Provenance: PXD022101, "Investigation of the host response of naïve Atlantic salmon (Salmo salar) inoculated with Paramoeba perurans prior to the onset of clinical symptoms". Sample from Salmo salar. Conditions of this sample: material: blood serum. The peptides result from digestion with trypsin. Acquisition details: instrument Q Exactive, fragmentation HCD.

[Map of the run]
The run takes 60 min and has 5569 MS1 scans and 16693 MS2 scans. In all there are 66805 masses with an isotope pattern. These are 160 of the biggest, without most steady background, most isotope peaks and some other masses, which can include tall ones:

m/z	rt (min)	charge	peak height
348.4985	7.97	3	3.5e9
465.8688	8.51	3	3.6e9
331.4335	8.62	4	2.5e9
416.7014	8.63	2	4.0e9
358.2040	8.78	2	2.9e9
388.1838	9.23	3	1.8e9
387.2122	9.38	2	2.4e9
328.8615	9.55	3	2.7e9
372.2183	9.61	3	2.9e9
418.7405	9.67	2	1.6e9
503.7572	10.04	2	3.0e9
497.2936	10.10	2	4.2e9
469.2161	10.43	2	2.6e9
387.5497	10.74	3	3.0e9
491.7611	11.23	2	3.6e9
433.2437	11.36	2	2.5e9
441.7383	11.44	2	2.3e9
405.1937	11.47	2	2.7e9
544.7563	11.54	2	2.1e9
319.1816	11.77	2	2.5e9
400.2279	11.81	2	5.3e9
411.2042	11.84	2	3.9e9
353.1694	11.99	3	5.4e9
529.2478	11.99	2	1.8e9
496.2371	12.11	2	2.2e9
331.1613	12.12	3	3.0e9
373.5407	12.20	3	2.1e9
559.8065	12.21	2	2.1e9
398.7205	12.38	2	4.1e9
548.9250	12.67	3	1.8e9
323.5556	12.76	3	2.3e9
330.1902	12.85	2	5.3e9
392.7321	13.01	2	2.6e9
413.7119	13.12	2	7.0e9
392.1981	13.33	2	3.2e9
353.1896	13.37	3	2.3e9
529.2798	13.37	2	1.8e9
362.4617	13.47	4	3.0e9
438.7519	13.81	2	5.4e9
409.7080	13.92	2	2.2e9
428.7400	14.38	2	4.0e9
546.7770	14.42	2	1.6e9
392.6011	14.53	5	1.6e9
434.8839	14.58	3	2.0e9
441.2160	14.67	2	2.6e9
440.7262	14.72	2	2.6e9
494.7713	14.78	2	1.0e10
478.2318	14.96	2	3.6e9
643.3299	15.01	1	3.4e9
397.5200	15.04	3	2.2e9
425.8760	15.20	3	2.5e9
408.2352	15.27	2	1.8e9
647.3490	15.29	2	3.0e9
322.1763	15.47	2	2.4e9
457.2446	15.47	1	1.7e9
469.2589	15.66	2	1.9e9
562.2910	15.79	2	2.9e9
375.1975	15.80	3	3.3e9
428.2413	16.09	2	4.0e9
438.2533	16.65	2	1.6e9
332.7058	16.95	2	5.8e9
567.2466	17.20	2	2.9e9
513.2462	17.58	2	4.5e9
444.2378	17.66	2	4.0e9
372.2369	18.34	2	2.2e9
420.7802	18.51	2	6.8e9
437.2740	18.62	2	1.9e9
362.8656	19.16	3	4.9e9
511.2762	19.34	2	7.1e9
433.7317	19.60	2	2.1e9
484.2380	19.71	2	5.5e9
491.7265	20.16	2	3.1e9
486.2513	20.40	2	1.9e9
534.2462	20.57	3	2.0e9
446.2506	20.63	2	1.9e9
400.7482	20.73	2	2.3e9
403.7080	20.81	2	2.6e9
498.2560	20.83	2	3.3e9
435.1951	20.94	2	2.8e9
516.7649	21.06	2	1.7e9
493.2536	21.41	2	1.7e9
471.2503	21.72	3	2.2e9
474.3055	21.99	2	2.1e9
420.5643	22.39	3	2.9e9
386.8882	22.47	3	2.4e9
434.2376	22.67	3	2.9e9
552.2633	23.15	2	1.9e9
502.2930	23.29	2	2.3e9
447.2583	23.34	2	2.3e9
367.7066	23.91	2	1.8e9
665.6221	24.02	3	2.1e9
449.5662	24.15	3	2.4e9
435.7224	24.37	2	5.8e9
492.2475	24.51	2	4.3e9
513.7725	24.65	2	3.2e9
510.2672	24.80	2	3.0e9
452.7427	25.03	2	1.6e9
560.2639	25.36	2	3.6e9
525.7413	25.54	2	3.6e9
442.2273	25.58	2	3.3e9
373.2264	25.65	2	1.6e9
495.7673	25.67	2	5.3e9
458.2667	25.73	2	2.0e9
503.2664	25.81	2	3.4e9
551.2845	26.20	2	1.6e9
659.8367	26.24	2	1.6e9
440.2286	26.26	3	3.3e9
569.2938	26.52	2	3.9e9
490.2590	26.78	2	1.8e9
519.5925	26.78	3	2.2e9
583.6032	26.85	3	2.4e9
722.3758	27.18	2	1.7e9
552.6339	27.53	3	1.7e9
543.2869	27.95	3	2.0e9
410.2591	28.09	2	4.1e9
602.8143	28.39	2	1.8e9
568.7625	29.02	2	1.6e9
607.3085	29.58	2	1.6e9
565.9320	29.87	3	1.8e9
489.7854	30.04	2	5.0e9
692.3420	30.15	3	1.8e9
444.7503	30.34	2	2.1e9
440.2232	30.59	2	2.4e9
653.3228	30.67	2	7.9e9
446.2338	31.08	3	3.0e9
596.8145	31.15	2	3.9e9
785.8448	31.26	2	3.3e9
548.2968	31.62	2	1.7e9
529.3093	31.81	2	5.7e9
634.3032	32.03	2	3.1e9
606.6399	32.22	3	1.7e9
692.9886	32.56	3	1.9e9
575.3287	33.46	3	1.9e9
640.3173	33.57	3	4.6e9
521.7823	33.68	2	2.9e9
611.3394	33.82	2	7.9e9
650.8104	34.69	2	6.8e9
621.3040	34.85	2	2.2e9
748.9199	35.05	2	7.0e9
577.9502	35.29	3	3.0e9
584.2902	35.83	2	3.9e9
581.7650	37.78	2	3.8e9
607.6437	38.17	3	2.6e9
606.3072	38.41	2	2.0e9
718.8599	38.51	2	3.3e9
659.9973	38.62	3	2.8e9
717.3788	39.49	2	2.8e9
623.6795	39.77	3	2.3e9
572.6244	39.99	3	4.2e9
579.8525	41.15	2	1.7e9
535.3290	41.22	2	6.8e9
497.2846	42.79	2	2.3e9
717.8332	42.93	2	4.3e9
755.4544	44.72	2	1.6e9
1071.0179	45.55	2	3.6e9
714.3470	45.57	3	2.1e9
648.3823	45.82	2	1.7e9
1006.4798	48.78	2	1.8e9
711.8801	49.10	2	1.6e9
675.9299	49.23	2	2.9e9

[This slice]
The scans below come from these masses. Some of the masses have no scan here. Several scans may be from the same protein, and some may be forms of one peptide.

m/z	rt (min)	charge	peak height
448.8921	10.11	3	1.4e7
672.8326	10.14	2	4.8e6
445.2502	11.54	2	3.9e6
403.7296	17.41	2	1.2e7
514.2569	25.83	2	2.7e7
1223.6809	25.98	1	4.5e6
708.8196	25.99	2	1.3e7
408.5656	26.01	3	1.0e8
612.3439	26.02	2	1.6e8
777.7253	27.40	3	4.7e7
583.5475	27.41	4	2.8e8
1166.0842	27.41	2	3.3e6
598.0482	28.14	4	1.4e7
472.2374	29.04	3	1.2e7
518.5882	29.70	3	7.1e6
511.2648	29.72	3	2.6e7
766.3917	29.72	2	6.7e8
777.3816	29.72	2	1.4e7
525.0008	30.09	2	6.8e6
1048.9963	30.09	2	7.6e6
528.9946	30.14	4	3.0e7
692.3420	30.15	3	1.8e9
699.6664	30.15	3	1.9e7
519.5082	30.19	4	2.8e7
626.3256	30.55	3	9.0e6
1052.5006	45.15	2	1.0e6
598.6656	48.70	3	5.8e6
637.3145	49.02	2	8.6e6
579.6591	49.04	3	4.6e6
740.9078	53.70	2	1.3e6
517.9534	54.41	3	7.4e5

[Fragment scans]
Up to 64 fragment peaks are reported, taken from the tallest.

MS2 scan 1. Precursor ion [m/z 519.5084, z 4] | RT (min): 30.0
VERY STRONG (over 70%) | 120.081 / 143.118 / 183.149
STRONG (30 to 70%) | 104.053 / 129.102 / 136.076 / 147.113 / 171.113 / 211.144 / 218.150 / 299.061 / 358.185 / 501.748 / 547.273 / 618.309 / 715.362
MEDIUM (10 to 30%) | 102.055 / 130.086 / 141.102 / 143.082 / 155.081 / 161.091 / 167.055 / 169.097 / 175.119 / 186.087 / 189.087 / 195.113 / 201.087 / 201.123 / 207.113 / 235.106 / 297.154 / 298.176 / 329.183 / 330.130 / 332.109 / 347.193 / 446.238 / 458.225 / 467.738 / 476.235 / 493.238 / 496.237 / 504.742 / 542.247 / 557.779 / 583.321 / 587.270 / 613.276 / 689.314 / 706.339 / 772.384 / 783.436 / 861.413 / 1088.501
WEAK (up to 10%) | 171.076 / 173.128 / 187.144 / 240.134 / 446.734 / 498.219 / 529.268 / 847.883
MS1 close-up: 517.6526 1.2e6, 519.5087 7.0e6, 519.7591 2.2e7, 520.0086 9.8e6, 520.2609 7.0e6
Putative peptide: VAPLSEDFKGQMGPAAEEAK
Assignment confidence: confident, 99%
Source protein: Apolipoprotein A-I isoform X1 (LOC100136573, A0A1S3NQ06)
Annotation: y1 at 147.11, y2 at 218.15, y3 at 347.19, y4 at 476.24, y5 at 547.27, y6 at 618.31, y7 at 715.36, y7²⁺ at 358.19, y8 at 772.38, y11 at 1088.50, y16²⁺ at 847.88, b2 at 171.11, y1-H2O at 129.10, y1-NH3 at 130.09, y2-NH3 at 201.12, y3-H2O at 329.18, y4-H2O at 458.23, a2 at 143.12, int(AP-CO) at 141.10, int(AA) at 143.08, int(GP) at 155.08, int(AP) at 169.10, int(PL-CO) at 183.15, int(GQ) at 186.09, int(AE) at 201.09, int(PL) at 211.14, int(PAA) at 240.13, int(GPAA) at 297.15, int(PLS) at 298.18, int(AEE) at 330.13, int(SED) at 332.11, int(PAAEE) at 498.22, int(PLSED) at 542.25, int(PLSEDF) at 689.31, imm E at 102.06, imm M at 104.05, imm F at 120.08

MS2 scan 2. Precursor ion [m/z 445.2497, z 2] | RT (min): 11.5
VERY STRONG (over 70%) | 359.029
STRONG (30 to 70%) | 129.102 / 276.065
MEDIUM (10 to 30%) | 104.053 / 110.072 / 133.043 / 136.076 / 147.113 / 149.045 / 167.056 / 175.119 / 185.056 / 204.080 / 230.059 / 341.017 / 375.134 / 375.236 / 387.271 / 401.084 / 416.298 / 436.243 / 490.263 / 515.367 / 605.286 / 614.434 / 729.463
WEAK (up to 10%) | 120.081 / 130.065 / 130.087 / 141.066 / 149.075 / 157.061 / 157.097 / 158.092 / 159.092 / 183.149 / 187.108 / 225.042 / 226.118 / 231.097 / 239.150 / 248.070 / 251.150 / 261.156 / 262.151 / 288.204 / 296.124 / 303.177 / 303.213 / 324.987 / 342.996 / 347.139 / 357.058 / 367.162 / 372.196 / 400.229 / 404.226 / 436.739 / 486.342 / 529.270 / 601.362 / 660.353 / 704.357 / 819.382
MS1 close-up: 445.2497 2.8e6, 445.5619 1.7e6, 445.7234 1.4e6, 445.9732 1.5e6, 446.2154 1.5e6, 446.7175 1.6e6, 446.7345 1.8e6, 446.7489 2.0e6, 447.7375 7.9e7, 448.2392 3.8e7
Putative peptide: C[Carbamidomethyl]DVVLRK
Assignment confidence: confident, 99%
Source protein: Alpha-2-HS-glycoprotein 2 (ahsg2, A0A1S3R078)
Annotation: y1 at 147.11, y2 at 303.21, y3 at 416.30, y4 at 515.37, y5 at 614.43, y6 at 729.46, b2 at 276.07, b3 at 375.13, b6²⁺ at 372.20, y1-H2O at 129.10, y1-NH3 at 130.09, a1 at 133.04, a2 at 248.07, a3 at 347.14, precursor-H2O²⁺ at 436.24, precursor-NH3²⁺ at 436.74

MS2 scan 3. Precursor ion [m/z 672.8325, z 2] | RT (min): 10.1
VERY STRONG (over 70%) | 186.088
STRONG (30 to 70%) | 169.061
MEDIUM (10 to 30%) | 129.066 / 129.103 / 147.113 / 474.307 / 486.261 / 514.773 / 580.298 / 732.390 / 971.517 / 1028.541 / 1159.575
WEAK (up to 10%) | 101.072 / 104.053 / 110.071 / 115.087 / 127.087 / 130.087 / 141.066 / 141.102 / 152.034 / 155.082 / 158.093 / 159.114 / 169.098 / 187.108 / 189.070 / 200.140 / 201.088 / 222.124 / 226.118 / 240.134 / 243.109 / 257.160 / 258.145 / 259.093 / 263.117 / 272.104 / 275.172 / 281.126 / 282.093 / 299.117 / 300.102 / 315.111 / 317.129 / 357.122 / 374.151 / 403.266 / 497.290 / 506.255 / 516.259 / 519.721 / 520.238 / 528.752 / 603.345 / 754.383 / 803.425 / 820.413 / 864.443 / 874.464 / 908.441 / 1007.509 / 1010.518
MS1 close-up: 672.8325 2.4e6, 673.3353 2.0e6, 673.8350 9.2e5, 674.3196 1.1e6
Putative peptide: GQMGPAAEEAKQK
Assignment confidence: confident, 99%
Source protein: Apolipoprotein A-I isoform X1 (LOC100136573, A0A1S3NQ06)
Annotation: y1 at 147.11, y2 at 275.17, y3 at 403.27, y4 at 474.31, y5 at 603.35, y6 at 732.39, y7 at 803.43, y8 at 874.46, y9 at 971.52, y9²⁺ at 486.26, y10 at 1028.54, y10²⁺ at 514.77, y11 at 1159.58, y11²⁺ at 580.30, b2 at 186.09, b3 at 317.13, b4 at 374.15, y1-H2O at 129.10, y1-NH3 at 130.09, y2-H2O at 257.16, y2-NH3 at 258.15, y10-H2O at 1010.52, y10-NH3²⁺ at 506.26, b2-NH3 at 169.06, b3-H2O at 299.12, b3-NH3 at 300.10, b4-NH3 at 357.12, a2 at 158.09, int(GP-CO) at 127.09, int(PA-CO) at 141.10, int(GP) at 155.08, int(PA) at 169.10, int(MG) at 189.07, int(AK) at 200.14, int(AE) at 201.09, int(GPA) at 226.12, int(PAA) at 240.13, int(EE) at 259.09, imm Q at 101.07, imm M at 104.05

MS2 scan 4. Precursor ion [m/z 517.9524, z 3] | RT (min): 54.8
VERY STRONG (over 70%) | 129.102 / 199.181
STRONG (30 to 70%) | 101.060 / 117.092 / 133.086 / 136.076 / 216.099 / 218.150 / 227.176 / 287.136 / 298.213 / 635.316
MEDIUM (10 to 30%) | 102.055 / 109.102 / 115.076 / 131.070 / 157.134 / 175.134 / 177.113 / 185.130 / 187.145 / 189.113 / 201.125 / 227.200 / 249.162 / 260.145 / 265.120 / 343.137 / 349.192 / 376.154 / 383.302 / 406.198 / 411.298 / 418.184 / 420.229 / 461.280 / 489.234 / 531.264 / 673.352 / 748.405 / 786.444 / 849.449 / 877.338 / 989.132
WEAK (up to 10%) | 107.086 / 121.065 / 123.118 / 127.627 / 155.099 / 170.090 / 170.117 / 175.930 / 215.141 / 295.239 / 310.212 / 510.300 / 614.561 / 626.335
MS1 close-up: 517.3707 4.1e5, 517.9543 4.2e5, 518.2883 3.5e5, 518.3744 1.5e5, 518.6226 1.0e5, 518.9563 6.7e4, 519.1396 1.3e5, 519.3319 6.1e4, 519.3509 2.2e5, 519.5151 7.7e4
Putative peptide: LLALYETISQAMKA
Assignment confidence: confident, 99%
Source protein: Apolipoprotein A-I isoform X1 (LOC100136573, A0A1S3NQ06)
Annotation: y2 at 218.15, y3 at 349.19, y4 at 420.23, y6 at 635.32, y7 at 748.41, y8 at 849.45, b2 at 227.18, b3 at 298.21, b4 at 411.30, y2-NH3 at 201.13, y5-NH3 at 531.26, b7-H2O at 786.44, a2 at 199.18, a4 at 383.30, int(SQA) at 287.14, int(LYE) at 406.20, int(LALY) at 461.28, imm E at 102.06, imm Y at 136.08

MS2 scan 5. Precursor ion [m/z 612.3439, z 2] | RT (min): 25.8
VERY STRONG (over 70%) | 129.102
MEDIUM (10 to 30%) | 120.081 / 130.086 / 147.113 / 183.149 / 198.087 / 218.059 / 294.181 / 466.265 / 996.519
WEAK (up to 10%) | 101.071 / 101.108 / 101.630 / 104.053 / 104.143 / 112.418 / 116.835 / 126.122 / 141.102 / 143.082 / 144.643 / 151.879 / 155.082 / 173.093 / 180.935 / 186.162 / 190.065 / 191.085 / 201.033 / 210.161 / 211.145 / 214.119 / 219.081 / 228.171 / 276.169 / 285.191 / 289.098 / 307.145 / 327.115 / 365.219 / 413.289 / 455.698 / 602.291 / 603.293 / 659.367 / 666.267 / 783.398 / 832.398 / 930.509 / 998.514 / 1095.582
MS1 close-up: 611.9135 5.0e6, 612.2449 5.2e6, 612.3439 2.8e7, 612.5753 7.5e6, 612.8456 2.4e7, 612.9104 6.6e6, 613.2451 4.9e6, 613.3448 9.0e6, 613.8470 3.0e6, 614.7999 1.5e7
Putative peptide: KVGGVMSVTAFK
Assignment confidence: confident, 99%
Source protein: Alpha-2-HS-glycoprotein 2 (ahsg2, A0A1S3R078)
Annotation: y1 at 147.11, y2 at 294.18, y3 at 365.22, y4 at 466.27, y7 at 783.40, y10 at 996.52, y11 at 1095.58, b2 at 228.17, b3 at 285.19, b10 at 930.51, y1-H2O at 129.10, y1-NH3 at 130.09, y2-H2O at 276.17, b2-H2O at 210.16, b2-NH3 at 211.15, a1 at 101.11, int(VGG) at 214.12, imm M at 104.05, imm F at 120.08

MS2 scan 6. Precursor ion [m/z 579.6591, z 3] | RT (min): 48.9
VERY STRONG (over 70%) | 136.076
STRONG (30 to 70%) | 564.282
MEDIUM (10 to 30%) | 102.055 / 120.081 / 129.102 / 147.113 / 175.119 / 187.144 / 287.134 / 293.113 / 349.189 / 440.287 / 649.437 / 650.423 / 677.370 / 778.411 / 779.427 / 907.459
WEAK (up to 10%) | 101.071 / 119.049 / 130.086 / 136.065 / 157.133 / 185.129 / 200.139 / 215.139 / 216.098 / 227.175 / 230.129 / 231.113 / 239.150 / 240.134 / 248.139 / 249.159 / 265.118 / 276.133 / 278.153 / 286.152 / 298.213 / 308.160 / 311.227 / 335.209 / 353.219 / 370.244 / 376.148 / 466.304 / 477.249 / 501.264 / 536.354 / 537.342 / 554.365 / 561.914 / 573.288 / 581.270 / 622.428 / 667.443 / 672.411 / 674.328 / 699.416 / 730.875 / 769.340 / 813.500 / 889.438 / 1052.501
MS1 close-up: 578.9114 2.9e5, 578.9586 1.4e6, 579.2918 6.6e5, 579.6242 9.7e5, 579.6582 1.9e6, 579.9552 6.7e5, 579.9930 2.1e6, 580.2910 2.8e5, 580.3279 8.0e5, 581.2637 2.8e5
Putative peptide: QKLLALYETISQAMK
Assignment confidence: confident, 99%
Source protein: Apolipoprotein A-I isoform X1 (LOC100136573, A0A1S3NQ06)
Annotation: y1 at 147.11, y2 at 278.15, y3 at 349.19, y4 at 477.25, y5 at 564.28, y6 at 677.37, y7 at 778.41, y8 at 907.46, b3 at 370.24, b5 at 554.37, b6 at 667.44, y1-H2O at 129.10, y1-NH3 at 130.09, y8-H2O at 889.44, y9-H2O at 1052.50, b2-H2O at 239.15, b2-NH3 at 240.13, b2-H2O²⁺ at 120.08, b3-NH3 at 353.22, b4-NH3 at 466.30, b5-H2O at 536.35, b5-NH3 at 537.34, b6-H2O at 649.44, b6-NH3 at 650.42, a1 at 101.07, int(LA-CO) at 157.13, int(LA) at 185.13, int(TI-CO) at 187.14, int(TI) at 215.14, int(SQ) at 216.10, int(LL) at 227.18, int(YE-CO) at 265.12, int(SQA) at 287.13, int(YE) at 293.11, int(LLA) at 298.21, imm E at 102.06, imm Y at 136.08

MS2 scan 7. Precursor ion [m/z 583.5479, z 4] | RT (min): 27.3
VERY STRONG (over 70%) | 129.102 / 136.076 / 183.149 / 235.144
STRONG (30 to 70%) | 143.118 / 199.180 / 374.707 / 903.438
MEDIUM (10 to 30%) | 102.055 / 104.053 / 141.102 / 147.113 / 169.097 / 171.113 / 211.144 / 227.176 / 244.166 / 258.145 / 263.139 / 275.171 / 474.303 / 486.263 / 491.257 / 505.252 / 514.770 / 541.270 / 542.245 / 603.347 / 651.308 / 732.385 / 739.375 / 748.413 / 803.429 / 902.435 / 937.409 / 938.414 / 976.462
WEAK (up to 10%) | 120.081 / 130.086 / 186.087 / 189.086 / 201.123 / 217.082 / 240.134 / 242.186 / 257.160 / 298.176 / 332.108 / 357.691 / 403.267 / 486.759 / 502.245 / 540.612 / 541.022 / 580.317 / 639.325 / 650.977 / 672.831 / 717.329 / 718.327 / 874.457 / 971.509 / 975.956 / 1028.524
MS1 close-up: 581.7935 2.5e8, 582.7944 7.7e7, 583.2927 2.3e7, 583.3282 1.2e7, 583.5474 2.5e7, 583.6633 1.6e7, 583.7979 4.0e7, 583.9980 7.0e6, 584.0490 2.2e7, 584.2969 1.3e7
Compared with scan 1, this peptide measures about 256.16 Da heavier. Recurring here: that scan's b2 and y1. Moved by the same mass: scan 1's y2 to 474.30 (y4 here), y3 to 603.35 (y5 here), y4 to 732.39 (y6 here), y5 to 803.43 (y7 here), y6 to 874.46 (y8 here).
Putative peptide: VAPLSEDFKGQMGPAAEEAKQK
Assignment confidence: confident, 99%
Source protein: Apolipoprotein A-I isoform X1 (LOC100136573, A0A1S3NQ06)
Annotation: y1 at 147.11, y2 at 275.17, y3 at 403.27, y4 at 474.30, y5 at 603.35, y6 at 732.39, y7 at 803.43, y8 at 874.46, y9 at 971.51, y9²⁺ at 486.26, y10 at 1028.52, y10²⁺ at 514.77, y13²⁺ at 672.83, y15³⁺ at 540.61, y18²⁺ at 975.96, y18³⁺ at 650.98, y20⁴⁺ at 541.02, b2 at 171.11, y1-H2O at 129.10, y1-NH3 at 130.09, y2-H2O at 257.16, y2-NH3 at 258.15, y6-H2O²⁺ at 357.69, a2 at 143.12, int(PAA) at 240.13, int(PLS) at 298.18, int(SED) at 332.11, int(PLSED) at 542.25, imm E at 102.06, imm M at 104.05, imm F at 120.08, y20⁴⁺ isotope at 541.27, y18³⁺ isotope at 651.31, y18²⁺ isotope at 976.46

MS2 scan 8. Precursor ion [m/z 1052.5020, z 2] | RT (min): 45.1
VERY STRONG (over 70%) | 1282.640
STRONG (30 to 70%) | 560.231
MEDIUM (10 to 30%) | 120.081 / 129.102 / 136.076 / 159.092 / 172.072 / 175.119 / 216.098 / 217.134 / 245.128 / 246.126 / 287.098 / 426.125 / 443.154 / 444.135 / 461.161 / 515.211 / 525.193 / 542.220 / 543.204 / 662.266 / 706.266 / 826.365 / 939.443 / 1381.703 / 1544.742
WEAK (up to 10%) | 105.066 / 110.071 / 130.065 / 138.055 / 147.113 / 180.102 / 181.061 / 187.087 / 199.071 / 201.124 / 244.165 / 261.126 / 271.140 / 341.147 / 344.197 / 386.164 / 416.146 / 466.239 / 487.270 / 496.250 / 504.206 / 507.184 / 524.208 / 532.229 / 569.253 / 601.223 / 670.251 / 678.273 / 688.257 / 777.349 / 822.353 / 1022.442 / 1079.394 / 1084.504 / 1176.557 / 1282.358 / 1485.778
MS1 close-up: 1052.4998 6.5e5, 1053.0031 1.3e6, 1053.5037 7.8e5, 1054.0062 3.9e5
Putative peptide: SSDGNVYVPFVISNEYSAR
Assignment confidence: probable, 90%
Source protein: Metalloendopeptidase (HCE1, B5XCQ9)
Annotation: y1 at 175.12, y4 at 496.25, y7 at 826.37, y8 at 939.44, y11 at 1282.64, y12 at 1381.70, b5 at 461.16, b6 at 560.23, b8 at 822.35, b5-H2O at 443.15, b5-NH3 at 444.14, b6-H2O at 542.22, b6-NH3 at 543.20, b7-NH3 at 706.27, int(GN) at 172.07, int(IS) at 201.12, int(PF-CO) at 217.13, int(PF) at 245.13, int(GNV) at 271.14, int(DGN) at 287.10, int(VPF) at 344.20, int(DGNV) at 386.16, imm F at 120.08, imm Y at 136.08

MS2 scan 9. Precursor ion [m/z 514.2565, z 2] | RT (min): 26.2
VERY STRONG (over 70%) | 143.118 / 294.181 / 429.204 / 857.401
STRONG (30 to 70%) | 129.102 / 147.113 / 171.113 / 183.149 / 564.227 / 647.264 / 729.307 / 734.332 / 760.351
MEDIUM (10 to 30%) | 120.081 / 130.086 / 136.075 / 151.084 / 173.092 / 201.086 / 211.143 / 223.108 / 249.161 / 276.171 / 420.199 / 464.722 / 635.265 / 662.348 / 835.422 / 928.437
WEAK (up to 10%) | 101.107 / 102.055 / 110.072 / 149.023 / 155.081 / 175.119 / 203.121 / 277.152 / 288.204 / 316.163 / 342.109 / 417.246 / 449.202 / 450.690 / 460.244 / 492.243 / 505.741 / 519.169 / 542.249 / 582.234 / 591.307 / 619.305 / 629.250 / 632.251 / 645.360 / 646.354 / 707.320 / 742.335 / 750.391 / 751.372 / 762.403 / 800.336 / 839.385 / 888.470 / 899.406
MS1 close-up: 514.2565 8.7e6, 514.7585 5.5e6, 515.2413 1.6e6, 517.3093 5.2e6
Putative peptide: VAPLSEDFK, carrying a sodium ion in place of a proton (+21.982 Da) at an undetermined site
Assignment confidence: probable, 90%
Source protein: Apolipoprotein A-I isoform X1 (LOC100136573, A0A1S3NQ06)
Annotation: y1 at 147.11, y2 at 294.18, y5 at 647.26, y6 at 760.35, y7 at 857.40, y7²⁺ at 429.20, y8 at 928.44, y8²⁺ at 464.72, b2 at 171.11, b6 at 619.31, b7 at 734.33, y1-H2O at 129.10, y1-NH3 at 130.09, y2-H2O at 276.17, y2-NH3 at 277.15, y5-H2O at 629.25, y6-H2O at 742.34, y7-H2O at 839.39, y7-H2O²⁺ at 420.20, a2 at 143.12, a6 at 591.31, precursor-NH3²⁺ at 505.74, int(PL-CO) at 183.15, int(PL) at 211.14, int(PLSE[Cation:Na]) at 449.20, int(PLSE[Cation:Na]D) at 564.23, imm K at 101.11, imm F at 120.08

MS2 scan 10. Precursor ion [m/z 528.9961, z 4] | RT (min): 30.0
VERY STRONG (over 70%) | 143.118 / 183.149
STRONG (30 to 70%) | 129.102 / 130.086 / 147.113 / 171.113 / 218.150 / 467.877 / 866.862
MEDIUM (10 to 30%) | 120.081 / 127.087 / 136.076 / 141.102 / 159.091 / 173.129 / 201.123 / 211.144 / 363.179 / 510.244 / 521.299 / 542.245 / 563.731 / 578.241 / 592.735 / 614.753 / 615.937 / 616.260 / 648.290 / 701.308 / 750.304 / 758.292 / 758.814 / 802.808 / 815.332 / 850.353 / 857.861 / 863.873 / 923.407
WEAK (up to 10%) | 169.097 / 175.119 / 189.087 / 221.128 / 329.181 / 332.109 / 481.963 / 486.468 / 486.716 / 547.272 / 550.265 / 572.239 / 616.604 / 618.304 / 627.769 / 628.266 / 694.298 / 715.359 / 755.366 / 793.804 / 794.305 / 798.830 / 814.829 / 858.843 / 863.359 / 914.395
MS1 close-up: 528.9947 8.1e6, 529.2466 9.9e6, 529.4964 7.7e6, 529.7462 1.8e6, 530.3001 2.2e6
Putative peptide: no confident match

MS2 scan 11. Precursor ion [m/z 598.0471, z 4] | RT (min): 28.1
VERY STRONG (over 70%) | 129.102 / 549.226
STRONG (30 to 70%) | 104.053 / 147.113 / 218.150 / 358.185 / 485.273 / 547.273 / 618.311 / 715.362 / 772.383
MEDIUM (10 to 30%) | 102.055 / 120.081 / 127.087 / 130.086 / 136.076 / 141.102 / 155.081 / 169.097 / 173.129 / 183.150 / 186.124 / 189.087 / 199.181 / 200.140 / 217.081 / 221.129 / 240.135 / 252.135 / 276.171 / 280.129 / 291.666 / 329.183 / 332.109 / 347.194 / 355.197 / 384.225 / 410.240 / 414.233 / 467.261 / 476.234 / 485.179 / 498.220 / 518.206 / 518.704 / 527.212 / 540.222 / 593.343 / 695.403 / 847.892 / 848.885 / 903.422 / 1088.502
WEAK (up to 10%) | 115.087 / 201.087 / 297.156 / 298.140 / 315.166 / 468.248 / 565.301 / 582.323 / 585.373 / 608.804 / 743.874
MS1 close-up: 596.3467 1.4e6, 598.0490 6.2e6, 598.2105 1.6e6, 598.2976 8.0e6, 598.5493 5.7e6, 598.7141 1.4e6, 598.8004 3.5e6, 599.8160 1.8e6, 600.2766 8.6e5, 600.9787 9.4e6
Against scan 1, the neutral mass is about 314.15 Da heavier. Recurring here: scan 1's y4, y5, y6, y7, y7²⁺, y8, y11 and y16²⁺. Shifted by that mass: scan 1's b2 to 485.27 (b4 here).
Putative peptide: [Carbamidomethyl]-EKVAPLSEDFKGQMGPAAEEAK
Assignment confidence: likely, 65%
Alternative assignments: EK[Carbamidomethyl]VAPLSEDFKGQMGPAAEEAK (unlikely, 5%)
Source protein: Apolipoprotein A-I isoform X1 (LOC100136573, A0A1S3NQ06), if the peptide is right
Annotation for the leading candidate: y1 at 147.11, y2 at 218.15, y3 at 347.19, y4 at 476.23, y5 at 547.27, y6 at 618.31, y7 at 715.36, y7²⁺ at 358.19, y8 at 772.38, y9 at 903.42, y11 at 1088.50, y12²⁺ at 608.80, y16²⁺ at 847.89, b2 at 315.17, b3 at 414.23, b4 at 485.27, b5 at 582.32, b5²⁺ at 291.67, b6 at 695.40, b13²⁺ at 743.87, y1-H2O at 129.10, y1-NH3 at 130.09, y2-H2O at 200.14, y3-H2O at 329.18, b2-H2O at 297.16, b2-NH3 at 298.14, b4-H2O at 467.26, b4-NH3 at 468.25, b5-NH3 at 565.30, int(GP-CO) at 127.09, int(AP-CO) at 141.10, int(GP) at 155.08, int(AP) at 169.10, int(KG) at 186.12, int(SE-CO) at 189.09, int(AE) at 201.09, int(SE) at 217.08, int(PAA) at 240.14, int(FK) at 276.17, int(SED) at 332.11, int(PAAEE) at 498.22, imm E at 102.06, imm M at 104.05, imm F at 120.08

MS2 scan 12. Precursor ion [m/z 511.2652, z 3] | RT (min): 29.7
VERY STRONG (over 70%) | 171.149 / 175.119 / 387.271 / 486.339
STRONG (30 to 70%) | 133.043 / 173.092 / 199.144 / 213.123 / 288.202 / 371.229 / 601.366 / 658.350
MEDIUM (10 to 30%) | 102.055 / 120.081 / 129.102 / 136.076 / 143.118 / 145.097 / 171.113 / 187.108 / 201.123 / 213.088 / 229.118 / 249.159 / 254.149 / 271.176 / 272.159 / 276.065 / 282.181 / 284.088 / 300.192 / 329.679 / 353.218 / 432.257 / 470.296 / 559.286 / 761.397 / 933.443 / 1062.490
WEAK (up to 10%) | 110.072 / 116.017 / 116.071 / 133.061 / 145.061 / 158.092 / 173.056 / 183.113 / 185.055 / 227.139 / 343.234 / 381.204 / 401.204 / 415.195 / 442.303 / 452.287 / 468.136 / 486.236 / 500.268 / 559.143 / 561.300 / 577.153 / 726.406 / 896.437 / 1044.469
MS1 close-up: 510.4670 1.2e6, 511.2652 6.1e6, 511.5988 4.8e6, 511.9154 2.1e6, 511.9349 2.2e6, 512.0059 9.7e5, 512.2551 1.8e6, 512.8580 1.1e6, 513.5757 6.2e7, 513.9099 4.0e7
Putative peptide: VVTAVEGDC[Carbamidomethyl]DVVLR
Assignment confidence: confident, 99%
Source protein: Alpha-2-HS-glycoprotein 2 (ahsg2, A0A1S3R078)
Annotation: y1 at 175.12, y2 at 288.20, y3 at 387.27, y4 at 486.34, y5 at 601.37, y6 at 761.40, y6²⁺ at 381.20, y8 at 933.44, y9 at 1062.49, b2 at 199.14, b3 at 300.19, b4 at 371.23, b5 at 470.30, y1-NH3 at 158.09, y2-NH3 at 271.18, y9-H2O at 1044.47, b3-H2O at 282.18, b4-H2O at 353.22, b5-H2O at 452.29, a2 at 171.15, a4 at 343.23, a5 at 442.30, int(AV-CO) at 143.12, int(GD-CO) at 145.06, int(TA-CO) at 145.10, int(AV) at 171.11, int(GD) at 173.06, int(TA) at 173.09, int(VT-H2O) at 183.11, int(VT) at 201.12, int(VE) at 229.12, int(VTA-H2O) at 254.15, int(VTA) at 272.16, int(DC[Carbamidomethyl]) at 276.07, int(TAVE) at 401.20, imm E at 102.06, imm C(cam) at 133.04

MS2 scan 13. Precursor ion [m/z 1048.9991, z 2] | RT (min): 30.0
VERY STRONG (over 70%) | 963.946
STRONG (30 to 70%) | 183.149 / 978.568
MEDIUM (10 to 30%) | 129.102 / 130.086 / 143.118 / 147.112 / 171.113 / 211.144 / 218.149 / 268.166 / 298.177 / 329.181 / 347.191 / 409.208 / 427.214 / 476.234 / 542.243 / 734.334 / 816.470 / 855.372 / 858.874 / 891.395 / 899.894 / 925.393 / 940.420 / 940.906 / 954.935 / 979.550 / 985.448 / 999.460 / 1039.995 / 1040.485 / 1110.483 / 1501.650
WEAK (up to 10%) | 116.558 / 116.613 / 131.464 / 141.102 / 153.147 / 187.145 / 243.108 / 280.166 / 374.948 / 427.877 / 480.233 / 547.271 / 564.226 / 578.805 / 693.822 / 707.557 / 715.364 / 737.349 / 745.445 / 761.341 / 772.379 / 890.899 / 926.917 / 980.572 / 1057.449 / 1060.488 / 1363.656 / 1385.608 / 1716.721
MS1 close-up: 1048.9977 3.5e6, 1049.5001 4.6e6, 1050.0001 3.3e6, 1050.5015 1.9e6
Against scan 1, the neutral mass is about 21.98 Da heavier. Shared peaks include that scan's b2, y1, y2, y3, y4, y5, y7 and y8. Moved by the same mass, divided by the ion's charge: scan 1's y16²⁺ to 858.87.
Putative peptide: VAPLSEDFKGQMGPAAEEAK, carrying a sodium ion in place of a proton (+21.982 Da) at an undetermined site
Assignment confidence: probable, 90%
Source protein: Apolipoprotein A-I isoform X1 (LOC100136573, A0A1S3NQ06)
Annotation: y1 at 147.11, y2 at 218.15, y3 at 347.19, y4 at 476.23, y5 at 547.27, y7 at 715.36, y8 at 772.38, y13 at 1363.66, y16 at 1716.72, y16²⁺ at 858.87, y18²⁺ at 963.95, y19²⁺ at 999.46, b2 at 171.11, b3 at 268.17, b7 at 734.33, b18²⁺ at 940.42, y1-H2O at 129.10, y1-NH3 at 130.09, y3-H2O at 329.18, y18-H2O²⁺ at 954.94, a2 at 143.12, precursor-H2O²⁺ at 1040.00, precursor-NH3²⁺ at 1040.49, int(PL-CO) at 183.15, int(PL) at 211.14, int(PLS-H2O) at 280.17, int(PLS) at 298.18, int(PLSE[Cation:Na]D) at 564.23

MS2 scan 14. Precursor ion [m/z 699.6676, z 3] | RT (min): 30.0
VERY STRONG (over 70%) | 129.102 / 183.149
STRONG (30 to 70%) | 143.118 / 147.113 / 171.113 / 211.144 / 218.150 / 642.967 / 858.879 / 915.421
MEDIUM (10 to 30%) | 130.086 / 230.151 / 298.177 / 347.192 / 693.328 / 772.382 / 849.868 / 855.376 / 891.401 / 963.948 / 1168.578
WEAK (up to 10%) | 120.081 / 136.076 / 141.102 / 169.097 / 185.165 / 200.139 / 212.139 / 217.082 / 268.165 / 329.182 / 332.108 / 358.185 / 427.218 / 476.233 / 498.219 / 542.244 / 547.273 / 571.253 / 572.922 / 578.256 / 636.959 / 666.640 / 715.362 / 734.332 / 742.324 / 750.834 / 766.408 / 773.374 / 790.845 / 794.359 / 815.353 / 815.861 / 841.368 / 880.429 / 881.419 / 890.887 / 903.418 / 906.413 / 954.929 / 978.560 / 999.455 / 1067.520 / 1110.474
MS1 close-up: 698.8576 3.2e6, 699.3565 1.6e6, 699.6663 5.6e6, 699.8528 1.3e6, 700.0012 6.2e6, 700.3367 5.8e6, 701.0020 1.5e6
Putative peptide: none found

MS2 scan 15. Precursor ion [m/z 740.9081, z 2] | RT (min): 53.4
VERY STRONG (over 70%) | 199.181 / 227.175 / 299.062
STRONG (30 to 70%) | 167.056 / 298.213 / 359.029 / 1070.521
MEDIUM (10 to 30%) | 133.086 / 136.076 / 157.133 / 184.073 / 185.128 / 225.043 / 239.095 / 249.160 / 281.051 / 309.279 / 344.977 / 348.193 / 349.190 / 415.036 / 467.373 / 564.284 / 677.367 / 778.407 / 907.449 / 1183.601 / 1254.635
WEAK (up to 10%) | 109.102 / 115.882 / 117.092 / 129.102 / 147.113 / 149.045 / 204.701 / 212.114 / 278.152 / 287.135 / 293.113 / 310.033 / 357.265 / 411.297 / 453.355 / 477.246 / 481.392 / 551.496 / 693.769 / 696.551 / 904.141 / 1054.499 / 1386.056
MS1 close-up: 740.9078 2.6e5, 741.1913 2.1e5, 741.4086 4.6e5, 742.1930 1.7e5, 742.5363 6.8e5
Relative to scan 4, this peptide measures about 71.03 Da lighter. The peaks in common include scan 4's b2, b3 and b4. Moved by the same mass: scan 4's y2 to 147.11 (y1 here), y3 to 278.15 (y2 here), y4 to 349.19 (y3 here), y6 to 564.28 (y5 here), y7 to 677.37 (y6 here).
Putative peptide: LLALYETISQAMK
Assignment confidence: confident, 99%
Source protein: Apolipoprotein A-I isoform X1 (LOC100136573, A0A1S3NQ06)
Annotation: y1 at 147.11, y2 at 278.15, y3 at 349.19, y4 at 477.25, y5 at 564.28, y6 at 677.37, y7 at 778.41, y8 at 907.45, y9 at 1070.52, y10 at 1183.60, y11 at 1254.64, b2 at 227.18, b3 at 298.21, b4 at 411.30, y1-H2O at 129.10, a2 at 199.18, int(LA-CO) at 157.13, int(LA) at 185.13, int(SQA) at 287.14, int(YE) at 293.11, int(ALY) at 348.19, imm Y at 136.08

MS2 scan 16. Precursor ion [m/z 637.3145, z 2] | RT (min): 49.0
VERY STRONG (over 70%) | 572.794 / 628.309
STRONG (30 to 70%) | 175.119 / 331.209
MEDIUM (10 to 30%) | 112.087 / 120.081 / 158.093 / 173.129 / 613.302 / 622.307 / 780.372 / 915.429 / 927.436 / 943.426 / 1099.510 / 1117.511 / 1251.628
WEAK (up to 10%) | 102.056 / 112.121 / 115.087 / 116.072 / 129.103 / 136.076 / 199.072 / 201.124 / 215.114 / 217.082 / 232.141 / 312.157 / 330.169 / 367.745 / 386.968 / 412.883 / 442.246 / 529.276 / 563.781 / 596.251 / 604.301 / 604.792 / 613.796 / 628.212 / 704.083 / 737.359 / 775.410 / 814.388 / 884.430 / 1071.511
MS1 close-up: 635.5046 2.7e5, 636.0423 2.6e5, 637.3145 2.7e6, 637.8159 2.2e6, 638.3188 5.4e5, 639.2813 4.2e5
Putative peptide: no peptide assigned

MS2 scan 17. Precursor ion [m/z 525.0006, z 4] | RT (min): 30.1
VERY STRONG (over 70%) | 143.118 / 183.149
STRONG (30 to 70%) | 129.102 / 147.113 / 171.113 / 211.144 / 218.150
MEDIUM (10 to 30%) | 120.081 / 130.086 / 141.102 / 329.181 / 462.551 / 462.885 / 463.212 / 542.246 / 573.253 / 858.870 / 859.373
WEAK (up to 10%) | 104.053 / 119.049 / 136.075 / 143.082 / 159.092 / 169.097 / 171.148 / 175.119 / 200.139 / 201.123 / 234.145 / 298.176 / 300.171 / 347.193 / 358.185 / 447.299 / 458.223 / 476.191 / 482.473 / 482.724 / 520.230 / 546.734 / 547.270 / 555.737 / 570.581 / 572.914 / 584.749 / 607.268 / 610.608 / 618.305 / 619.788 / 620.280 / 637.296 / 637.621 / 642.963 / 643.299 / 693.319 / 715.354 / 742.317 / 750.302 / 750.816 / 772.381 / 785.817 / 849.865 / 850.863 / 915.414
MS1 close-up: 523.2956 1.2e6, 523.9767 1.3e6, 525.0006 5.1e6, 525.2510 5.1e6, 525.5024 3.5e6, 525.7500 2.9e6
Same neutral mass and time as scan 13, whose b2, y2, y3, y5, y7, y8 and y16²⁺ recur. So it is probably the same peptide, although on its own this scan gives no match.
Putative peptide: none found

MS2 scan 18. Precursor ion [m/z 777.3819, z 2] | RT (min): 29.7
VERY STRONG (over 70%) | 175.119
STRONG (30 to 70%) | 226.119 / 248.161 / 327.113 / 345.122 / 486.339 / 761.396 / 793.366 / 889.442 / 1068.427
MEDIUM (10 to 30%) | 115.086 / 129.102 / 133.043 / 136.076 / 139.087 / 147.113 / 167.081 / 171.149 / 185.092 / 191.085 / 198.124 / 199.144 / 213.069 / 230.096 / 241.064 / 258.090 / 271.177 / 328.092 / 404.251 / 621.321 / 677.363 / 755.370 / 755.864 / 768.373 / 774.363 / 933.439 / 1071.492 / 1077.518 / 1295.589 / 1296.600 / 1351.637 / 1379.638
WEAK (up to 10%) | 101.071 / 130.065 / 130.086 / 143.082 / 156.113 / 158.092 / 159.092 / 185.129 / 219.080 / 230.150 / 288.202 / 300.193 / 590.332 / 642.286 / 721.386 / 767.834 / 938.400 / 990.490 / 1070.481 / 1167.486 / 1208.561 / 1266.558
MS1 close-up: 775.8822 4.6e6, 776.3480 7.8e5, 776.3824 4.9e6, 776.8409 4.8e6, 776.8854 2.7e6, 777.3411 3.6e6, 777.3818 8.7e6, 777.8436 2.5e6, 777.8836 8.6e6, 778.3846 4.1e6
Relative to scan 12, the neutral mass is about 21.98 Da heavier. Recurring here: that scan's b2, b3, y1, y2, y4, y6 and y8.
Putative peptide: VVTAVEGDC[Carbamidomethyl]DVVLR with a sodium ion in place of a proton (+21.982 Da); the site is not settled
Assignment confidence: probable, 90%
Source protein: Alpha-2-HS-glycoprotein 2 (ahsg2, A0A1S3R078)
Annotation: y1 at 175.12, y2 at 288.20, y4 at 486.34, y6 at 761.40, y8 at 933.44, b2 at 199.14, b3 at 300.19, b6 at 621.32, b8 at 793.37, b10 at 1068.43, b11 at 1167.49, b12 at 1266.56, b13 at 1379.64, y1-NH3 at 158.09, y2-NH3 at 271.18, a2 at 171.15, precursor-H2O²⁺ at 768.37, imm C(cam) at 133.04

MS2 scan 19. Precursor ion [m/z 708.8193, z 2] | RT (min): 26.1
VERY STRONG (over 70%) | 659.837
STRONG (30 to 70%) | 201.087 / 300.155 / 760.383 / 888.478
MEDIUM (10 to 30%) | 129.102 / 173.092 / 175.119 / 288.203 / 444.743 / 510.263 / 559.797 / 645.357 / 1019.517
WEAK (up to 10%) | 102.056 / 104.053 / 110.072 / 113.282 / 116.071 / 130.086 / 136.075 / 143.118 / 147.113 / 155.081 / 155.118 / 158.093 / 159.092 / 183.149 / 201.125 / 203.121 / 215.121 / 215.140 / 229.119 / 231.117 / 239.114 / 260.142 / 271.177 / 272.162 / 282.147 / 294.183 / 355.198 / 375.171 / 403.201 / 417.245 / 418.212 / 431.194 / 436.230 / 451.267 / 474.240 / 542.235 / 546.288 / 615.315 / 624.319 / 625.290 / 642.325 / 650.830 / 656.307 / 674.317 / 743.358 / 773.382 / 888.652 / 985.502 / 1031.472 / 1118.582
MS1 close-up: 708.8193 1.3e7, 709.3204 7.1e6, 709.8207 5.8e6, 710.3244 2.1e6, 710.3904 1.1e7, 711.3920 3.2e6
Putative peptide: not identified

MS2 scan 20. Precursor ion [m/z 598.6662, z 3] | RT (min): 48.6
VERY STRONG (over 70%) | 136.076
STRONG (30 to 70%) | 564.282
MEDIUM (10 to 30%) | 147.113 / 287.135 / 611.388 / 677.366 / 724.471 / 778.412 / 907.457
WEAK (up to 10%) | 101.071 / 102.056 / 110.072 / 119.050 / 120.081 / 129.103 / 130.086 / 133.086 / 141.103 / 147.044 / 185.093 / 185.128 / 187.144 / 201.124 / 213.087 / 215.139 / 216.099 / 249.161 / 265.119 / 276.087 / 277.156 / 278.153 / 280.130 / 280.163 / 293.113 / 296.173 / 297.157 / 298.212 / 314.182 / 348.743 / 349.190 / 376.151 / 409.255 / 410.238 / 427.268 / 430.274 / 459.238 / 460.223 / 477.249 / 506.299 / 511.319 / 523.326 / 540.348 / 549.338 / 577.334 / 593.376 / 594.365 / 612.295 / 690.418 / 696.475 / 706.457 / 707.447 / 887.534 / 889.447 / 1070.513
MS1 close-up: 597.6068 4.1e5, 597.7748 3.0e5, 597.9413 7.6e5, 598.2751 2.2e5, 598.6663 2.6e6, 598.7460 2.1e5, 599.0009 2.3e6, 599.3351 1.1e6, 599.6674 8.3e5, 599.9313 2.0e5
Against scan 6, this peptide measures about 57.02 Da heavier. Recurring here: that scan's y1, y2, y3, y4, y5, y6, y7 and y8. Moved by the same mass: scan 6's b3 to 427.27, b5 to 611.39, b6 to 724.47.
Putative peptide: QK[Carbamidomethyl]LLALYETISQAMK
Assignment confidence: possible, 55%
Alternative assignments: [Carbamidomethyl]-QKLLALYETISQAMK (unlikely, 20%)
Source protein: Apolipoprotein A-I isoform X1 (LOC100136573, A0A1S3NQ06), if the peptide is right
Annotation for the leading candidate: y1 at 147.11, y2 at 278.15, y3 at 349.19, y4 at 477.25, y5 at 564.28, y6 at 677.37, y7 at 778.41, y8 at 907.46, y9 at 1070.51, b2 at 314.18, b3 at 427.27, b4 at 540.35, b5 at 611.39, b6 at 724.47, b7 at 887.53, y1-H2O at 129.10, y1-NH3 at 130.09, y4-H2O at 459.24, y4-NH3 at 460.22, y8-H2O at 889.45, b2-H2O at 296.17, b2-NH3 at 297.16, b3-H2O at 409.26, b3-NH3 at 410.24, b4-NH3 at 523.33, b5-H2O at 593.38, b5-NH3 at 594.37, b6-H2O at 706.46, b6-NH3 at 707.45, a1 at 101.07, a6 at 696.48, int(LA) at 185.13, int(TI-CO) at 187.14, int(IS) at 201.12, int(TI) at 215.14, int(SQ) at 216.10, int(LY-CO) at 249.16, int(YE-CO) at 265.12, int(LY) at 277.16, int(SQA) at 287.14, int(YE) at 293.11, int(LLA) at 298.21, imm E at 102.06, imm Y at 136.08

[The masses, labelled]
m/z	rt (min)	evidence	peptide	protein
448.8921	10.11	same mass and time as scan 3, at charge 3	GQMGPAAEEAKQK	Apolipoprotein A-I isoform X1 (A0A1S3NQ06)
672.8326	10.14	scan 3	GQMGPAAEEAKQK	Apolipoprotein A-I isoform X1 (A0A1S3NQ06)
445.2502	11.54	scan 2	C[Carbamidomethyl]DVVLRK	ahsg2
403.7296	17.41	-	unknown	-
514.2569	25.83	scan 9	VAPLSEDFK, carrying a sodium ion in place of a proton (+21.982 Da) at an undetermined site	Apolipoprotein A-I isoform X1 (A0A1S3NQ06)
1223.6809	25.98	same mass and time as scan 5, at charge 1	KVGGVMSVTAFK	ahsg2
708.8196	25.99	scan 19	unknown	-
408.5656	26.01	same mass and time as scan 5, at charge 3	KVGGVMSVTAFK	ahsg2
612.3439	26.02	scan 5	KVGGVMSVTAFK	ahsg2
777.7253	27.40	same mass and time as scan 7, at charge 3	VAPLSEDFKGQMGPAAEEAKQK	Apolipoprotein A-I isoform X1 (A0A1S3NQ06)
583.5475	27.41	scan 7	VAPLSEDFKGQMGPAAEEAKQK	Apolipoprotein A-I isoform X1 (A0A1S3NQ06)
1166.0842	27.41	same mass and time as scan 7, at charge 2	VAPLSEDFKGQMGPAAEEAKQK	Apolipoprotein A-I isoform X1 (A0A1S3NQ06)
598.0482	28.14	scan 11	[Carbamidomethyl]-EKVAPLSEDFKGQMGPAAEEAK (uncertain)	Apolipoprotein A-I isoform X1 (A0A1S3NQ06), if the peptide is right
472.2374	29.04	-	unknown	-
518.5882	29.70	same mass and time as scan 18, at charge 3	VVTAVEGDC[Carbamidomethyl]DVVLR plus a sodium ion in place of a proton (+21.982 Da), site not determined	ahsg2
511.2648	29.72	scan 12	VVTAVEGDC[Carbamidomethyl]DVVLR	ahsg2
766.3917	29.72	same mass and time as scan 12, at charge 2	VVTAVEGDC[Carbamidomethyl]DVVLR	ahsg2
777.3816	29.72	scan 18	VVTAVEGDC[Carbamidomethyl]DVVLR + a sodium ion in place of a proton (+21.982 Da) (site open)	ahsg2
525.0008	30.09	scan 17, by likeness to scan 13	VAPLSEDFKGQMGPAAEEAK, carrying a sodium ion in place of a proton (+21.982 Da) at an undetermined site	Apolipoprotein A-I isoform X1 (A0A1S3NQ06)
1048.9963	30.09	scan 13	VAPLSEDFKGQMGPAAEEAK, carrying a sodium ion in place of a proton (+21.982 Da) at an undetermined site	Apolipoprotein A-I isoform X1 (A0A1S3NQ06)
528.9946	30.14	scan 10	unknown	-
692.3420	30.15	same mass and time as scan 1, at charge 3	VAPLSEDFKGQMGPAAEEAK	Apolipoprotein A-I isoform X1 (A0A1S3NQ06)
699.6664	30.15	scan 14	unknown	-
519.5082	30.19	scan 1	VAPLSEDFKGQMGPAAEEAK	Apolipoprotein A-I isoform X1 (A0A1S3NQ06)
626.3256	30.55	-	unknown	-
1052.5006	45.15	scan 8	SSDGNVYVPFVISNEYSAR	HCE1
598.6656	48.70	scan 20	QK[Carbamidomethyl]LLALYETISQAMK (uncertain)	Apolipoprotein A-I isoform X1 (A0A1S3NQ06), if the peptide is right
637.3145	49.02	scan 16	unknown	-
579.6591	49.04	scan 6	QKLLALYETISQAMK	Apolipoprotein A-I isoform X1 (A0A1S3NQ06)
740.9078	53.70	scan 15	LLALYETISQAMK	Apolipoprotein A-I isoform X1 (A0A1S3NQ06)
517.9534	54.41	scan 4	LLALYETISQAMKA	Apolipoprotein A-I isoform X1 (A0A1S3NQ06)

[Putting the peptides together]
- Scans 1, 3, 4, 6, 7, 9, 13 and 15: 7 peptides of Apolipoprotein A-I isoform X1 (LOC100136573, A0A1S3NQ06). These scans cover residues 227-262 of its 262 residues. Scans 11 and 20 may belong here too.
- Scans 2, 5, 12 and 18: 3 peptides of Alpha-2-HS-glycoprotein 2 (ahsg2, A0A1S3R078). These scans cover residues 105-130 of its 378 residues.